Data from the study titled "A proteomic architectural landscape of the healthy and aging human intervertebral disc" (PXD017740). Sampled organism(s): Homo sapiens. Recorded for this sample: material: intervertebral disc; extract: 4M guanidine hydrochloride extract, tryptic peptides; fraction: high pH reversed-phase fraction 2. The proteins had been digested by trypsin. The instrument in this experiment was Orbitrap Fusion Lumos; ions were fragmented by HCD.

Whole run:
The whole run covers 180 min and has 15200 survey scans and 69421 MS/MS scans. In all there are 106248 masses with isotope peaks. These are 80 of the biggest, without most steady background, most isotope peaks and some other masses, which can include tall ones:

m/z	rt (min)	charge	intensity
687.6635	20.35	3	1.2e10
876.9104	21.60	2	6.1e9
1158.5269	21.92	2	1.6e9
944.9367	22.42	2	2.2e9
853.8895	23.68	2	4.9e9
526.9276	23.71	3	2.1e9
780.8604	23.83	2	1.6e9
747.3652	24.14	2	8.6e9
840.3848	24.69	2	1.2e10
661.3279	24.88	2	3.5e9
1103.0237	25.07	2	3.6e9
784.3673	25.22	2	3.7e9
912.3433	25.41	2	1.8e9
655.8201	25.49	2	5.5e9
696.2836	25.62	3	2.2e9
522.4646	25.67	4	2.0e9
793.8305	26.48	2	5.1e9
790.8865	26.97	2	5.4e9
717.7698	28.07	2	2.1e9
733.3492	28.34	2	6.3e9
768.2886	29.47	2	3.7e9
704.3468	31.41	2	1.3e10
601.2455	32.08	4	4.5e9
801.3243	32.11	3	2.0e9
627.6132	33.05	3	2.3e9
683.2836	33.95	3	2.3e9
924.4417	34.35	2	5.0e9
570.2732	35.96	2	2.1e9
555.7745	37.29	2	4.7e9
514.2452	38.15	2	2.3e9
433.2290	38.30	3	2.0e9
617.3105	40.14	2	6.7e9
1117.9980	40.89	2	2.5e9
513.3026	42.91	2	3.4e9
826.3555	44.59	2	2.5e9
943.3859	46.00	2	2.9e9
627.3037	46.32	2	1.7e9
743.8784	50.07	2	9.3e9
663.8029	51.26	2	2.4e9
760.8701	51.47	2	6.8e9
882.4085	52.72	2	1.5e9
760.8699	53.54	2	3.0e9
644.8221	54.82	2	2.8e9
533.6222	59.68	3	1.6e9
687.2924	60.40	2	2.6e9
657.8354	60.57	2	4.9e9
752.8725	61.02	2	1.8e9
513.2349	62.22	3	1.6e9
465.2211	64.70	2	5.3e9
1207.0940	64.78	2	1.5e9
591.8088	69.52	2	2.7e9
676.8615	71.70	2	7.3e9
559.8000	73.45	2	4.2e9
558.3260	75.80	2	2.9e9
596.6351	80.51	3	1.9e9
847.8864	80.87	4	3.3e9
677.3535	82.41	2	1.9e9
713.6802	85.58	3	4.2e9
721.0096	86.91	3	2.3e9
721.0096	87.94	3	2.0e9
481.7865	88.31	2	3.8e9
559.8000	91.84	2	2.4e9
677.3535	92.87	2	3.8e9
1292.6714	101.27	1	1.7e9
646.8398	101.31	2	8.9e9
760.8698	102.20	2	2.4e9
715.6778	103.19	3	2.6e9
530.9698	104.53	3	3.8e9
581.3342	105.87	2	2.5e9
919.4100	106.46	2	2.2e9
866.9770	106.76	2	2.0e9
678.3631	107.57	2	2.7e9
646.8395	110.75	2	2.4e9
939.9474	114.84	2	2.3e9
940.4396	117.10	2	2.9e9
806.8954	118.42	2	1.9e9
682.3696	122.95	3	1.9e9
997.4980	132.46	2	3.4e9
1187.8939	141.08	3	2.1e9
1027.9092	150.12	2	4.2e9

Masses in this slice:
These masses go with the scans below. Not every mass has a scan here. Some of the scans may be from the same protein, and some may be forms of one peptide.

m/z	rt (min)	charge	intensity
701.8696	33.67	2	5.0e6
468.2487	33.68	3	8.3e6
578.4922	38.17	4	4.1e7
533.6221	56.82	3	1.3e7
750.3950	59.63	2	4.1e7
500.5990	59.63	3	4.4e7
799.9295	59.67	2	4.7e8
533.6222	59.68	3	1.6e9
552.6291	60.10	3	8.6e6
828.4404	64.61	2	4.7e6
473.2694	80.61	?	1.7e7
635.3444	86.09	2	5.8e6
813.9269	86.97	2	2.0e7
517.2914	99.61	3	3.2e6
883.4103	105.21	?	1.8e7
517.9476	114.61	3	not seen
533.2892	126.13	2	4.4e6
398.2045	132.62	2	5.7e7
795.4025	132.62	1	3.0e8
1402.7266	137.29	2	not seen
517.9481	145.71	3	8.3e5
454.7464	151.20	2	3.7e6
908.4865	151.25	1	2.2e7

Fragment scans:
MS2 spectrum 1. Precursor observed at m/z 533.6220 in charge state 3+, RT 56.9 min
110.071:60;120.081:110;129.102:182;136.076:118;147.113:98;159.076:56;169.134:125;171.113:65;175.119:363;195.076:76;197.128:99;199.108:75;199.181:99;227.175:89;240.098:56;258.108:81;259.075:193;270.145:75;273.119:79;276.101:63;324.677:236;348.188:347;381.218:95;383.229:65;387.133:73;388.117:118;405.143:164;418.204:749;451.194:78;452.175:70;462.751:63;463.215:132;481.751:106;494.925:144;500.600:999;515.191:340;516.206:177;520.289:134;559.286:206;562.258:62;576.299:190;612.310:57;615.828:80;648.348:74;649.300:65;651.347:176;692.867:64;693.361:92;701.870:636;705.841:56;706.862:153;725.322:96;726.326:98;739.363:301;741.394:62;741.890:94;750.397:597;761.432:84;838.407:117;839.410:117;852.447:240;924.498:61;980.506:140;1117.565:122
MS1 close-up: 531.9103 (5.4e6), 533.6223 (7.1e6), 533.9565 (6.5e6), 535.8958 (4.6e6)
Sequence: VPTAIHQLYLDSNK 0.99
Protein: Prolargin (PRELP, P51888)
Marked peaks: 147.113: y1, 348.188: y3, 463.215: y4, 576.299: y5, 739.363: y6, 852.447: y7, 980.506: y8, 1117.565: y9, 559.286: y9(2+), 615.828: y10(2+), 651.347: y11(2+), 701.870: y12(2+), 750.397: y13(2+), 500.600: y13(3+), 197.128: b2, 129.102: y1-H2O, 481.751: y8-H2O(2+), 692.867: y12-H2O(2+), 693.361: y12-NH3(2+), 741.394: y13-H2O(2+), 741.890: y13-NH3(2+), 169.134: a2, 270.145: internal-PTA, 383.229: internal-PTAI, 520.289: internal-PTAIH, 648.348: internal-PTAIHQ, 110.071: Imm-H, 136.076: Imm-Y

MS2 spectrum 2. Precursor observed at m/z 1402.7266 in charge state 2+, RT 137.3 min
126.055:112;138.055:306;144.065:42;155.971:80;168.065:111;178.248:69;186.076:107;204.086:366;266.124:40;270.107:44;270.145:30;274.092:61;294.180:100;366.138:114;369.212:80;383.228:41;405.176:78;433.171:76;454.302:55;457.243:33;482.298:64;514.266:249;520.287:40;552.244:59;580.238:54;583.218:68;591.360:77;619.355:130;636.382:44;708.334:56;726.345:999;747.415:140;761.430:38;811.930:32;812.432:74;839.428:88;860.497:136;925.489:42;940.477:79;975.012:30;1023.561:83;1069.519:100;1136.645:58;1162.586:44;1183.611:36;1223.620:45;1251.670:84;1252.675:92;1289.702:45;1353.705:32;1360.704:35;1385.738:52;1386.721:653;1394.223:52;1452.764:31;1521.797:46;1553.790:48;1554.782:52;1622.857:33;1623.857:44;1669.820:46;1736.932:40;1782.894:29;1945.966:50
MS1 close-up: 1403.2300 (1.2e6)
Sequence: VPTAIHQLYLDSNK[Carbamyl]IETIPNGYFK 0.90
Protein: Prolargin (PRELP, P51888)
Marked peaks: 294.180: y2, 457.243: y3, 514.266: y4, 1553.790: y13, 369.212: b4, 482.298: b5, 619.355: b6, 747.415: b7, 860.497: b8, 1023.561: b9, 1136.645: b10, 1251.670: b11, 1623.857: b14, 812.432: b14(2+), 1736.932: b15, 708.334: y6-NH3, 975.012: b17-H2O(2+), 454.302: a5, 591.360: a6, 1394.223: parent-NH3(2+), 270.145: internal-PTA, 383.228: internal-PTAI, 520.287: internal-PTAIH, 1252.675: b11 13C, 1554.782: y13 13C

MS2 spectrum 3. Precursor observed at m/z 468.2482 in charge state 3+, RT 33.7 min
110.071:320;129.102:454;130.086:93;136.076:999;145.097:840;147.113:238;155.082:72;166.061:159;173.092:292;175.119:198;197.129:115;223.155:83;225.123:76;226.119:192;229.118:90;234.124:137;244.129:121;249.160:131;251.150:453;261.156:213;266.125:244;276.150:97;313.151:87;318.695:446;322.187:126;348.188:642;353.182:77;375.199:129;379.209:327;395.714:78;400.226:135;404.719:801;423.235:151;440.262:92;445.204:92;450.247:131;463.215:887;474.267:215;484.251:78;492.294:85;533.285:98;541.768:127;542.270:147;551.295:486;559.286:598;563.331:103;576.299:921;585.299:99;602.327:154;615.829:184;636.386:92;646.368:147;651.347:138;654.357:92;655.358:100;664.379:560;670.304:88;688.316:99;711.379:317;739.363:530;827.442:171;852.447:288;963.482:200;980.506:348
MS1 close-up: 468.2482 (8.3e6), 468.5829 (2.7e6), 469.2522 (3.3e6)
Relative to scan 1, this peptide measures about 196.12 Da lighter. Shared peaks include that scan's y4, y5, y6, y7, y8, y9(2+), y10(2+) and y11(2+).
Sequence: TAIHQLYLDSNK 0.99
Protein: Prolargin (PRELP, P51888)
Marked peaks: 147.113: y1, 261.156: y2, 348.188: y3, 463.215: y4, 576.299: y5, 739.363: y6, 852.447: y7, 980.506: y8, 559.286: y9(2+), 615.829: y10(2+), 651.347: y11(2+), 173.092: b2, 423.235: b4, 551.295: b5, 276.150: b5(2+), 664.379: b6, 827.442: b7, 129.102: y1-H2O, 130.086: y1-NH3, 244.129: y2-NH3, 445.204: y4-H2O, 963.482: y8-NH3, 155.082: b2-H2O, 533.285: b5-H2O, 646.368: b6-H2O, 145.097: a2, 636.386: a6, 223.155: internal-IH-CO, 229.118: internal-LD, 251.150: internal-IH, 266.125: internal-HQ, 322.187: internal-AIH, 379.209: internal-IHQ, 450.247: internal-AIHQ, 492.294: internal-IHQL, 542.270: internal-HQLY, 110.071: Imm-H, 136.076: Imm-Y

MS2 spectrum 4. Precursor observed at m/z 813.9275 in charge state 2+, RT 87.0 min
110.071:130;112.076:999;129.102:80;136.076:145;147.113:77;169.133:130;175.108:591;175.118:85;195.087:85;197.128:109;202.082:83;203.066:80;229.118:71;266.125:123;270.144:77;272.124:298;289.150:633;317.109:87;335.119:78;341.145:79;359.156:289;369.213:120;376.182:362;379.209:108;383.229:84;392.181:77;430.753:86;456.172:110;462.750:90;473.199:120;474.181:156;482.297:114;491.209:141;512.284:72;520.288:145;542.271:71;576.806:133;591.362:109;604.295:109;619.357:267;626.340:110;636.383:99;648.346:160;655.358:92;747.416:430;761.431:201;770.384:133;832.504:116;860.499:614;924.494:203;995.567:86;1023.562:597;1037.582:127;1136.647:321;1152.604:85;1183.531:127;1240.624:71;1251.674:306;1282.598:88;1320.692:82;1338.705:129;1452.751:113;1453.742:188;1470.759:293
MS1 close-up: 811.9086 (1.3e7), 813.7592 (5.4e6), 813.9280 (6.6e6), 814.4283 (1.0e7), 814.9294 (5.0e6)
Sequence: no reliable match

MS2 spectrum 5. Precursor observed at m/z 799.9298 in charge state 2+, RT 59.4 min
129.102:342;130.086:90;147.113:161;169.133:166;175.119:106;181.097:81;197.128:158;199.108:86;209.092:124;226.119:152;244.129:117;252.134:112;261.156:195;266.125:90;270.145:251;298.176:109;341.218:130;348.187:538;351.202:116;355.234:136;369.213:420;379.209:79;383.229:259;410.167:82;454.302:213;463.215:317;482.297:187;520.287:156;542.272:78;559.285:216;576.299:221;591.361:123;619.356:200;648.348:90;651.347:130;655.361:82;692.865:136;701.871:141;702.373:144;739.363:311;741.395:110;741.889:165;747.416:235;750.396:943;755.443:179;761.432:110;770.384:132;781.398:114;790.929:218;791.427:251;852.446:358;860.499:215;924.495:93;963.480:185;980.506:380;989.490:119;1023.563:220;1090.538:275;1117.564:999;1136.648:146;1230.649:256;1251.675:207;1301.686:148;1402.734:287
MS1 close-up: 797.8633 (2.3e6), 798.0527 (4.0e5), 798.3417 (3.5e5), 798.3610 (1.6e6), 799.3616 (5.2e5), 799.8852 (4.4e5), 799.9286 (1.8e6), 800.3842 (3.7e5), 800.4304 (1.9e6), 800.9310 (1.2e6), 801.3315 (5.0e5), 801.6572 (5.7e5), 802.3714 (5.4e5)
The same neutral mass as scan 1, at another charge, but 2 min later. The peaks in common include that scan's y6, y7, y8, y9, y9(2+), y11(2+), y12(2+) and y13(2+).
Sequence: VPTAIHQLYLDSNK 0.99
Protein: Prolargin (PRELP, P51888)
Marked peaks: 147.113: y1, 261.156: y2, 348.187: y3, 463.215: y4, 576.299: y5, 739.363: y6, 852.446: y7, 980.506: y8, 1117.564: y9, 559.285: y9(2+), 1230.649: y10, 1301.686: y11, 651.347: y11(2+), 1402.734: y12, 701.871: y12(2+), 750.396: y13(2+), 197.128: b2, 298.176: b3, 369.213: b4, 482.297: b5, 619.356: b6, 747.416: b7, 860.499: b8, 1023.563: b9, 1136.648: b10, 1251.675: b11, 129.102: y1-H2O, 130.086: y1-NH3, 244.129: y2-NH3, 963.480: y8-NH3, 692.865: y12-H2O(2+), 741.395: y13-H2O(2+), 741.889: y13-NH3(2+), 351.202: b4-H2O, 169.133: a2, 341.218: a4, 454.302: a5, 591.361: a6, 790.929: parent-H2O(2+), 181.097: internal-PT-H2O, 199.108: internal-PT, 252.134: internal-PTA-H2O, 266.125: internal-HQ, 270.145: internal-PTA, 379.209: internal-IHQ, 383.229: internal-PTAI, 520.287: internal-PTAIH, 542.272: internal-HQLY, 648.348: internal-PTAIHQ, 702.373: y12(2+) 13C, 791.427: parent-H2O(2+) 13C

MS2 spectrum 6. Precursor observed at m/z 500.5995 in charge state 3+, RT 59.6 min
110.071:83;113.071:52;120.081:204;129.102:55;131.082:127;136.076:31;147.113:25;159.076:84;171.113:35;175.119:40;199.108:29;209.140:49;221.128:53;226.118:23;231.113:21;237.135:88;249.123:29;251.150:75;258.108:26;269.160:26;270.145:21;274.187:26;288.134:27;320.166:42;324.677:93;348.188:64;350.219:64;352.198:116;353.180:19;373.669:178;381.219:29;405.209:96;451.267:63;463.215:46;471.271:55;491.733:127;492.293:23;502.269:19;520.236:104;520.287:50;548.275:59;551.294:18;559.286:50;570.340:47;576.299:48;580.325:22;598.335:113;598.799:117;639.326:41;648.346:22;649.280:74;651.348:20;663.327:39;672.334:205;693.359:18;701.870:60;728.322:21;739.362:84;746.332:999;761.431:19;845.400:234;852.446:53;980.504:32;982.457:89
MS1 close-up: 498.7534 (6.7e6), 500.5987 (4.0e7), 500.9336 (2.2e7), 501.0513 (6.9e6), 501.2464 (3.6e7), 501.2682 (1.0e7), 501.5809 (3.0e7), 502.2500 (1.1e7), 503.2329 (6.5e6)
Against scan 3, this peptide measures about 97.05 Da heavier. The peaks in common include that scan's y3, y4, y5, y6, y7, y8, y9(2+) and y11(2+). Moved by the same mass, divided by the ion's charge: that scan's b2 to 270.145 (b3 here), b4 to 520.287 (b5 here), b5 to 648.346 (b6 here), b5(2+) to 324.677 (b6(2+) here), b6 to 761.431 (b7 here).
Sequence: PTAIHQLYLDSNK 0.99
Protein: Prolargin (PRELP, P51888)
Marked peaks: 147.113: y1, 131.082: y2(2+), 348.188: y3, 463.215: y4, 576.299: y5, 739.362: y6, 852.446: y7, 980.504: y8, 559.286: y9(2+), 651.348: y11(2+), 701.870: y12(2+), 199.108: b2, 270.145: b3, 520.287: b5, 648.346: b6, 324.677: b6(2+), 761.431: b7, 381.219: b7(2+), 129.102: y1-H2O, 693.359: y12-NH3(2+), 171.113: a2, 492.293: a5, 110.071: Imm-H, 136.076: Imm-Y

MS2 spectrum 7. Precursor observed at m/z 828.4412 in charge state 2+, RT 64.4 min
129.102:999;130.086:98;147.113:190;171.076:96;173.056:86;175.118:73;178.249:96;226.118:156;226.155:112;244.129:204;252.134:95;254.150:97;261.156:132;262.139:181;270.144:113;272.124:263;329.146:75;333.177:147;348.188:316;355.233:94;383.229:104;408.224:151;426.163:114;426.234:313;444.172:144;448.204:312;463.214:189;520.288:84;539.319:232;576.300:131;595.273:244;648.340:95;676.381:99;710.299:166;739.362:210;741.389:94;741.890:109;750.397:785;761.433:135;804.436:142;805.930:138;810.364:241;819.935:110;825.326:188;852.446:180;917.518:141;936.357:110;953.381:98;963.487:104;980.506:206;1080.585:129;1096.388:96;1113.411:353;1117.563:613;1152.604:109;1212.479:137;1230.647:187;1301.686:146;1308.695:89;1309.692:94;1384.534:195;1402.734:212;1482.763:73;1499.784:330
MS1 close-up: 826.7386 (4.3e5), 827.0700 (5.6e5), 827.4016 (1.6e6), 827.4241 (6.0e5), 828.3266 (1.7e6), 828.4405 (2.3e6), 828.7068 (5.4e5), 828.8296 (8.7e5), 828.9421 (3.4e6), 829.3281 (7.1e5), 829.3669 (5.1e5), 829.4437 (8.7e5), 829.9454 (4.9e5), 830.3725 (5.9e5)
Relative to scan 5, this peptide measures about 57.02 Da heavier. Recurring here: that scan's y6, y7, y8, y9, y10, y11, y12 and y13(2+). Shifted by that mass: scan 5's b2 to 254.150, b4 to 426.234, b5 to 539.319, b6 to 676.381, b7 to 804.436.
Sequence: [Carbamidomethyl]-VPTAIHQLYLDSNK 0.85
Protein: Prolargin (PRELP, P51888)
Marked peaks: 147.113: y1, 261.156: y2, 348.188: y3, 463.214: y4, 576.300: y5, 739.362: y6, 852.446: y7, 980.506: y8, 1117.563: y9, 1230.647: y10, 1301.686: y11, 1402.734: y12, 1499.784: y13, 750.397: y13(2+), 254.150: b2, 426.234: b4, 539.319: b5, 676.381: b6, 804.436: b7, 917.518: b8, 1080.585: b9, 1308.695: b11, 130.086: y1-NH3, 244.129: y2-NH3, 963.487: y8-NH3, 1482.763: y13-NH3, 741.389: y13-H2O(2+), 741.890: y13-NH3(2+), 408.224: b4-H2O, 129.102: a1, 226.155: a2, 819.935: parent-NH3(2+), 252.134: internal-PTA-H2O, 270.144: internal-PTA, 383.229: internal-PTAI, 520.288: internal-PTAIH, 1309.692: b11 13C

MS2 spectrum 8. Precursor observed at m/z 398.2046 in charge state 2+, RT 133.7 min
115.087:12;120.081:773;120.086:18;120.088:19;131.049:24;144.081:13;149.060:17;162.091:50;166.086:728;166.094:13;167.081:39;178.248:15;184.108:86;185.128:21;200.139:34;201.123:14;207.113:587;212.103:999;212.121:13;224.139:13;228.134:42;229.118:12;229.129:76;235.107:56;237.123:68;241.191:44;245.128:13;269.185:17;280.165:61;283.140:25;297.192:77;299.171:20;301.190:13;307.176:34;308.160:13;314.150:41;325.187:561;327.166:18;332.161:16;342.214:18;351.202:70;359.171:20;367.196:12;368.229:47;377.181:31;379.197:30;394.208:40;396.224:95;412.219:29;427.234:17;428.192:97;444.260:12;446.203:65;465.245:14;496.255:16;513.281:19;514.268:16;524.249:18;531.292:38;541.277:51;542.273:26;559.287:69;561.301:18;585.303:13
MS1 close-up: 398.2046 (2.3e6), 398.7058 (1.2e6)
Sequence: SFPNLAF 0.90
Protein: Prolargin (PRELP, P51888)
Marked peaks: 166.086: y1, 237.123: y2, 561.301: y5, 235.107: b2, 332.161: b3, 446.203: b4, 559.287: b5, 314.150: b3-H2O, 428.192: b4-H2O, 541.277: b5-H2O, 207.113: a2, 531.292: a5, 184.108: internal-PN-CO, 185.128: internal-LA, 200.139: internal-NL-CO, 212.103: internal-PN, 228.134: internal-NL, 245.128: internal-FP, 299.171: internal-NLA, 325.187: internal-PNL, 359.171: internal-FPN, 396.224: internal-PNLA, 120.081: Imm-F

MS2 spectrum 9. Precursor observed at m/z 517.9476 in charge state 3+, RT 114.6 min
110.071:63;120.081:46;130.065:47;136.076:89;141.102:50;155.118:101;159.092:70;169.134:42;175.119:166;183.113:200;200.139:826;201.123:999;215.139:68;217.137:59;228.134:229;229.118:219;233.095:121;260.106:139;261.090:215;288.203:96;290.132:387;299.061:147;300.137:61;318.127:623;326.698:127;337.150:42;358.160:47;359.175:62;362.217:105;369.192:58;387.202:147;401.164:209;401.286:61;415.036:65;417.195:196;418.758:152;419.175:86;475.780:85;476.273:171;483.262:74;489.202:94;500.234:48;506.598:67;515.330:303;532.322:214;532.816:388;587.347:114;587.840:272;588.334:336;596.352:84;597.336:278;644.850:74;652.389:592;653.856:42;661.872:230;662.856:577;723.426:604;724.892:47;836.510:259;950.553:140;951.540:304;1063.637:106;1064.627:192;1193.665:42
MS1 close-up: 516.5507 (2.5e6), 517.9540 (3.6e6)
Sequence: NLMQ[Deamidated]LN[Deamidated]LAHNILR 0.99
Protein: Prolargin (PRELP, P51888)
Marked peaks: 175.119: y1, 288.203: y2, 401.286: y3, 515.330: y4, 652.389: y5, 326.698: y5(2+), 723.426: y6, 362.217: y6(2+), 836.510: y7, 418.758: y7(2+), 951.540: y8, 476.273: y8(2+), 1064.627: y9, 532.816: y9(2+), 1193.665: y10, 597.336: y10(2+), 662.856: y11(2+), 228.134: b2, 359.175: b3, 200.139: a2, 201.123: internal-LN[Deamidated]-CO, 229.118: internal-LN[Deamidated], 233.095: internal-MQ[Deamidated]-CO, 261.090: internal-MQ[Deamidated], 358.160: internal-Q[Deamidated]LN[Deamidated], 489.202: internal-MQ[Deamidated]LN[Deamidated], 110.071: Imm-H

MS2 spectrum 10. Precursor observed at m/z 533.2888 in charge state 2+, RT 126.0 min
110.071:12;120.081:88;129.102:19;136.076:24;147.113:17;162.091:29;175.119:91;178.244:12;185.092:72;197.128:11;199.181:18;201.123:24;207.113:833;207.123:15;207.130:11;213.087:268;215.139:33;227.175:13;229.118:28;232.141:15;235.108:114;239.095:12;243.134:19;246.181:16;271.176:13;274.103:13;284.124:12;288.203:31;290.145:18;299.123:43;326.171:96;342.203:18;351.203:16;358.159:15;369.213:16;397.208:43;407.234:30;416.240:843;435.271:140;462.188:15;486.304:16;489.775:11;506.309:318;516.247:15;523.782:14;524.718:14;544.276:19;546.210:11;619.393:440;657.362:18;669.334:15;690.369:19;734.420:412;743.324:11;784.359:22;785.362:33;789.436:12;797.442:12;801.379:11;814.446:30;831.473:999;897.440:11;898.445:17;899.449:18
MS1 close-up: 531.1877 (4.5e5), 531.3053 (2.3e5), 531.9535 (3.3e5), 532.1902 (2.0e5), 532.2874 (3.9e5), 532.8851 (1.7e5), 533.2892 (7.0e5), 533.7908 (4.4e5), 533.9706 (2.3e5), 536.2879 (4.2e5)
Sequence: SFPN[Deamidated]LAFIR 0.99
Protein: Prolargin (PRELP, P51888)
Marked peaks: 175.119: y1, 288.203: y2, 435.271: y3, 506.309: y4, 619.393: y5, 734.420: y6, 831.473: y7, 416.240: y7(2+), 489.775: y8(2+), 235.108: b2, 271.176: y2-NH3, 814.446: y7-NH3, 207.113: a2, 185.092: internal-PN[Deamidated]-CO, 201.123: internal-N[Deamidated]L-CO, 213.087: internal-PN[Deamidated], 229.118: internal-N[Deamidated]L, 326.171: internal-PN[Deamidated]L, 397.208: internal-PN[Deamidated]LA, 544.276: internal-PN[Deamidated]LAF, 657.362: internal-PN[Deamidated]LAFI, 120.081: Imm-F

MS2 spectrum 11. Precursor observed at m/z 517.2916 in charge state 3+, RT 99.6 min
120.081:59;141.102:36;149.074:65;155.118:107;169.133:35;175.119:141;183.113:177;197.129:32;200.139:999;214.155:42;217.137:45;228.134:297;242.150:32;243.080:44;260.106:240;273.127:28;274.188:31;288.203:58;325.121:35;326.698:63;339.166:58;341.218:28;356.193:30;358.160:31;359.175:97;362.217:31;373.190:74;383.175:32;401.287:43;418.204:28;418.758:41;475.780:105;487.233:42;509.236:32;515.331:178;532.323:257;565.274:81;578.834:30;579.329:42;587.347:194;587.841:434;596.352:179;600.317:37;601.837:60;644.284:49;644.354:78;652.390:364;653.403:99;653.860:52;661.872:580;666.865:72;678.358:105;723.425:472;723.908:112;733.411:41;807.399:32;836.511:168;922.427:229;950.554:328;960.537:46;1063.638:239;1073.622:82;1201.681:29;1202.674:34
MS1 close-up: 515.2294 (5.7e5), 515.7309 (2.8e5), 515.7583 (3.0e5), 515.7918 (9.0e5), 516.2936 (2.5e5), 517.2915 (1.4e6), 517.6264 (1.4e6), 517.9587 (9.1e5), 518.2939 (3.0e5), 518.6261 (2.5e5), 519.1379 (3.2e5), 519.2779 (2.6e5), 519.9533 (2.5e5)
Against scan 9, this peptide measures about 1.97 Da lighter. Recurring here: that scan's y3, y4, y5, y5(2+), y6, y6(2+), y7 and y7(2+). Shifted by that mass, divided by the ion's charge: that scan's y10(2+) to 596.352, y11(2+) to 661.872.
Sequence: NLMQLNLAHNILR 0.99
Protein: Prolargin (PRELP, P51888)
Marked peaks: 175.119: y1, 288.203: y2, 401.287: y3, 515.331: y4, 652.390: y5, 326.698: y5(2+), 723.425: y6, 362.217: y6(2+), 836.511: y7, 418.758: y7(2+), 950.554: y8, 475.780: y8(2+), 1063.638: y9, 532.323: y9(2+), 596.352: y10(2+), 661.872: y11(2+), 228.134: b2, 359.175: b3, 487.233: b4, 600.317: b5, 587.841: y10-NH3(2+), 200.139: a2, 214.155: internal-QL-CO, 242.150: internal-QL, 260.106: internal-MQ, 341.218: internal-LNL, 356.193: internal-QLN, 373.190: internal-LMQ

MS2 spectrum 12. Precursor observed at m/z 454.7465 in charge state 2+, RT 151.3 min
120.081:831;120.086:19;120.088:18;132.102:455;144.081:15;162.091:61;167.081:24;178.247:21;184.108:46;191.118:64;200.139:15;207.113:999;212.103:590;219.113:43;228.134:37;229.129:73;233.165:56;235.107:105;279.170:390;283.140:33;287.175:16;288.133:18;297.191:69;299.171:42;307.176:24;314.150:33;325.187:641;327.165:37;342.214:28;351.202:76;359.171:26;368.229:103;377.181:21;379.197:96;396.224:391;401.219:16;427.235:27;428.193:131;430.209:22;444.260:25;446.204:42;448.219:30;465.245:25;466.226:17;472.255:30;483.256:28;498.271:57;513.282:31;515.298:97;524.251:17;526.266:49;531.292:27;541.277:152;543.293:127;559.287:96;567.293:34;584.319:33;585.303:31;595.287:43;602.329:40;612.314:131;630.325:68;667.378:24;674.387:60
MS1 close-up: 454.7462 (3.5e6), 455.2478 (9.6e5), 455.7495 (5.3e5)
Relative to scan 8, the neutral mass is about 113.08 Da heavier. Shared peaks include that scan's b2, b4 and b5. Moved by the same mass: that scan's y1 to 279.170 (y2 here), y5 to 674.387 (y6 here).
Sequence: SFPNLAFI 0.98
Protein: Prolargin (PRELP, P51888)
Marked peaks: 132.102: y1, 279.170: y2, 674.387: y6, 235.107: b2, 446.204: b4, 559.287: b5, 630.325: b6, 314.150: b3-H2O, 428.193: b4-H2O, 541.277: b5-H2O, 612.314: b6-H2O, 207.113: a2, 531.292: a5, 602.329: a6, 184.108: internal-PN-CO, 191.118: internal-AF-CO, 200.139: internal-NL-CO, 212.103: internal-PN, 219.113: internal-AF, 228.134: internal-NL, 299.171: internal-NLA, 325.187: internal-PNL, 359.171: internal-FPN, 396.224: internal-PNLA, 472.255: internal-FPNL, 543.293: internal-PNLAF, 120.081: Imm-F

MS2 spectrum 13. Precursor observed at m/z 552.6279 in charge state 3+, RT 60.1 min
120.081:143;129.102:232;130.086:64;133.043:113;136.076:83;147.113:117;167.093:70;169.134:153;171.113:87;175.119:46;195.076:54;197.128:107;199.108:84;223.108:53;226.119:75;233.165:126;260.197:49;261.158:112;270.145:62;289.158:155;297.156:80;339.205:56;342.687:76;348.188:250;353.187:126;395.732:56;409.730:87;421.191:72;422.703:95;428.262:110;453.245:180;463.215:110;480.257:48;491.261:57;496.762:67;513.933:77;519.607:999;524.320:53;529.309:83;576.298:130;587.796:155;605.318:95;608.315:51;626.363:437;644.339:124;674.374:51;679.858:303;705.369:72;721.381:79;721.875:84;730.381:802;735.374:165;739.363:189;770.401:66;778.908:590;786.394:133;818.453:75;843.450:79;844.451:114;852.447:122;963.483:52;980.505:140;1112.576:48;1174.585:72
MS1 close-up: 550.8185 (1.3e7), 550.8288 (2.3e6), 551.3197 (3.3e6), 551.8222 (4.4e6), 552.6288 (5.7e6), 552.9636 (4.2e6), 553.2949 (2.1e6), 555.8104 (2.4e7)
Same neutral mass as scan 7, at another charge, but 4 min earlier. A modification may sit on another residue here, which would move the fragments between the two sites. Shared peaks include scan 7's y1, y2, y3, y4, y5, y6, y7 and y8.
Sequence: VPTAIH[Carbamidomethyl]QLYLDSNK 0.90
Protein: Prolargin (PRELP, P51888)
Marked peaks: 147.113: y1, 261.158: y2, 348.188: y3, 463.215: y4, 576.298: y5, 739.363: y6, 852.447: y7, 980.505: y8, 1174.585: y9, 587.796: y9(2+), 644.339: y10(2+), 679.858: y11(2+), 730.381: y12(2+), 778.908: y13(2+), 519.607: y13(3+), 197.128: b2, 129.102: y1-H2O, 130.086: y1-NH3, 223.108: y4-H2O(2+), 963.483: y8-NH3, 721.381: y12-H2O(2+), 721.875: y12-NH3(2+), 770.401: y13-NH3(2+), 169.134: a2, 171.113: internal-PT-CO, 199.108: internal-PT, 270.145: internal-PTA, 480.257: internal-TAIH[Carbamidomethyl], 705.369: internal-PTAIH[Carbamidomethyl]Q, 136.076: Imm-Y

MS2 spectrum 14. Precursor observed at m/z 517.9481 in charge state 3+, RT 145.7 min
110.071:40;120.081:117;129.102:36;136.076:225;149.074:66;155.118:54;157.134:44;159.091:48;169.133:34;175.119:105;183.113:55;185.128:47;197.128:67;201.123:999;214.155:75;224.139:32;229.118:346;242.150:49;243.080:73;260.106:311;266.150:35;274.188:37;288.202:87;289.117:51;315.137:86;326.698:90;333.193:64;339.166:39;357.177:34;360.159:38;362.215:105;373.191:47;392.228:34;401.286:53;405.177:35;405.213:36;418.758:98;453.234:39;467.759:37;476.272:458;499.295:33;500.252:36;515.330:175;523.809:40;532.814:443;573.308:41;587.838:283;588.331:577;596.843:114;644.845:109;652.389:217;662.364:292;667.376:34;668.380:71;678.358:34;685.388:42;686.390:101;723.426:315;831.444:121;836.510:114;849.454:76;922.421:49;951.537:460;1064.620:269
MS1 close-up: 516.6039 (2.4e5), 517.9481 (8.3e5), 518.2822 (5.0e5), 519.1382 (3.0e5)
The same precursor as scan 9, but 31 min later. A modification may sit on another residue here, which would move the fragments between the two sites. Shared peaks include that scan's y6, y6(2+), y7, y7(2+), y8, y8(2+), y9 and y9(2+).
Sequence: N[Deamidated]LMQLN[Deamidated]LAHNILR 0.98
Protein: Prolargin (PRELP, P51888)
Marked peaks: 175.119: y1, 288.202: y2, 401.286: y3, 515.330: y4, 652.389: y5, 326.698: y5(2+), 723.426: y6, 362.215: y6(2+), 836.510: y7, 418.758: y7(2+), 951.537: y8, 476.272: y8(2+), 1064.620: y9, 532.814: y9(2+), 596.843: y10(2+), 662.364: y11(2+), 229.118: b2, 360.159: b3, 467.759: y8-NH3(2+), 588.331: y10-NH3(2+), 201.123: a2, 157.134: internal-LA-CO, 185.128: internal-LA, 214.155: internal-QL-CO, 242.150: internal-QL, 260.106: internal-MQ, 357.177: internal-QLN[Deamidated], 373.191: internal-LMQ, 110.071: Imm-H

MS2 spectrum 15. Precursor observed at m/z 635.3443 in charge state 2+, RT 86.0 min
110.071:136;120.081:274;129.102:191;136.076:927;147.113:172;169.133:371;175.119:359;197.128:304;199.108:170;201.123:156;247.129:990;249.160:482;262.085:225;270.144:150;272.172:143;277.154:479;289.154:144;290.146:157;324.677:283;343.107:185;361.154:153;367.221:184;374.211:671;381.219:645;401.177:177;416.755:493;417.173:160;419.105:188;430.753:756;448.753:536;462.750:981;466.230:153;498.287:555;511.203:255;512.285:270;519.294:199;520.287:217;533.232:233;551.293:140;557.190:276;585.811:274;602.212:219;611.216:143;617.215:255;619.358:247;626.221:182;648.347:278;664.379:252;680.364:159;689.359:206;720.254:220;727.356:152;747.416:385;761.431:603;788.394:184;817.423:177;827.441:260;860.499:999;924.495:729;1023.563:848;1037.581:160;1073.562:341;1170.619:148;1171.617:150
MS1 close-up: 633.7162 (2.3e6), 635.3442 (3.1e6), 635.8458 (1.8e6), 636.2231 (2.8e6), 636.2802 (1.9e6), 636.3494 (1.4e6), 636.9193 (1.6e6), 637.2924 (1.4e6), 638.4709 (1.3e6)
Against scan 1, this peptide measures about 329.17 Da lighter. Recurring here: that scan's b2. Shifted by that mass, divided by the ion's charge: scan 1's y5 to 247.129 (y2 here), y9 to 788.394 (y6 here), y13(2+) to 585.811 (y10(2+) here).
Sequence: VPTAIHQLYLD 0.99
Protein: Prolargin (PRELP, P51888)
Marked peaks: 247.129: y2, 788.394: y6, 1073.562: y9, 1170.619: y10, 585.811: y10(2+), 197.128: b2, 619.358: b6, 747.416: b7, 374.211: b7(2+), 860.499: b8, 430.753: b8(2+), 1023.563: b9, 512.285: b9(2+), 169.133: a2, 270.144: internal-PTA, 520.287: internal-PTAIH, 648.347: internal-PTAIHQ, 110.071: Imm-H, 136.076: Imm-Y, 1171.617: y10 13C

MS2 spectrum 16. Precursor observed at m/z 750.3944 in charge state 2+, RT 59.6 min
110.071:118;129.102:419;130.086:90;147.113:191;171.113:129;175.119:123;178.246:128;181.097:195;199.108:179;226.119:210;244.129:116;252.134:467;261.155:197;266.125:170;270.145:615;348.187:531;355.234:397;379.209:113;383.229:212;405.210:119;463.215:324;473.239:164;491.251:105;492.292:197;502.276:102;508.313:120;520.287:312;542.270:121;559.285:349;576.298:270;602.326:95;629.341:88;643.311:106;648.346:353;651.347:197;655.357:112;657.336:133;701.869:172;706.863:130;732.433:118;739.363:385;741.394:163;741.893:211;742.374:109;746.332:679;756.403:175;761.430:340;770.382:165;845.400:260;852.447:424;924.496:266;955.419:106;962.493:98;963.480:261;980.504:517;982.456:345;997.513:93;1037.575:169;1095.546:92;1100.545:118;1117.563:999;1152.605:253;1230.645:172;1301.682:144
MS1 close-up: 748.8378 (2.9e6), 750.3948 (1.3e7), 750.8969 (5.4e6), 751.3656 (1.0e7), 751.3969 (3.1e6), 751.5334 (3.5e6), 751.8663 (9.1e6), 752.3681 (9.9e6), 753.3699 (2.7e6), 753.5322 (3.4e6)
The same neutral mass as scan 6, in a different charge state and at about the same time. The peaks in common include scan 6's y4, y5, y6, y7, y8, y9(2+), y11(2+) and y12(2+).
Sequence: PTAIHQLYLDSNK 0.99
Protein: Prolargin (PRELP, P51888)
Marked peaks: 147.113: y1, 261.155: y2, 348.187: y3, 463.215: y4, 576.298: y5, 739.363: y6, 852.447: y7, 980.504: y8, 1117.563: y9, 559.285: y9(2+), 1230.645: y10, 1301.682: y11, 651.347: y11(2+), 701.869: y12(2+), 199.108: b2, 270.145: b3, 383.229: b4, 520.287: b5, 648.346: b6, 761.430: b7, 924.496: b8, 1037.575: b9, 1152.605: b10, 129.102: y1-H2O, 130.086: y1-NH3, 244.129: y2-NH3, 962.493: y8-H2O, 963.480: y8-NH3, 1100.545: y9-NH3, 181.097: b2-H2O, 252.134: b3-H2O, 502.276: b5-H2O, 171.113: a2, 355.234: a4, 492.292: a5, 741.394: parent-H2O(2+), 266.125: internal-HQ, 379.209: internal-IHQ, 405.210: internal-QLY, 542.270: internal-HQLY, 110.071: Imm-H, 741.893: parent-H2O(2+) 13C

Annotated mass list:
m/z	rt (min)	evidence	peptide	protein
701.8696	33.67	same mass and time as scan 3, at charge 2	TAIHQLYLDSNK	PRELP
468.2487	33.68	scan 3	TAIHQLYLDSNK	PRELP
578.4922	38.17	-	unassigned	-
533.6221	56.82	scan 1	VPTAIHQLYLDSNK	PRELP
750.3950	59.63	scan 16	PTAIHQLYLDSNK	PRELP
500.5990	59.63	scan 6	PTAIHQLYLDSNK	PRELP
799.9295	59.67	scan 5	VPTAIHQLYLDSNK	PRELP
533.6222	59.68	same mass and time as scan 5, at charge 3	VPTAIHQLYLDSNK	PRELP
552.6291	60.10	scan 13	VPTAIH[Carbamidomethyl]QLYLDSNK	PRELP
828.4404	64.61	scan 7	[Carbamidomethyl]-VPTAIHQLYLDSNK	PRELP
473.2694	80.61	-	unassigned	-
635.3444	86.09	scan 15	VPTAIHQLYLD	PRELP
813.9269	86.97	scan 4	unassigned	-
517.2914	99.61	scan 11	NLMQLNLAHNILR	PRELP
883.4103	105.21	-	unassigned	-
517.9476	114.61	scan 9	NLMQ[Deamidated]LN[Deamidated]LAHNILR	PRELP
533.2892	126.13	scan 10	SFPN[Deamidated]LAFIR	PRELP
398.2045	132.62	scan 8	SFPNLAF	PRELP
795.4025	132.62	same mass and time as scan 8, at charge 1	SFPNLAF	PRELP
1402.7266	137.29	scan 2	VPTAIHQLYLDSNK[Carbamyl]IETIPNGYFK	PRELP
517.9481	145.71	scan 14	N[Deamidated]LMQLN[Deamidated]LAHNILR	PRELP
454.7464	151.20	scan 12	SFPNLAFI	PRELP
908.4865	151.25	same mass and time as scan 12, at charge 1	SFPNLAFI	PRELP

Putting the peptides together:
- Scans 1, 2, 3, 5, 6, 7, 8, 9, 10, 11, 12, 13, 14, 15 and 16: 9 peptides of Prolargin (PRELP, P51888). These scans cover residues 222-234 and 240-272 of its 382 residues.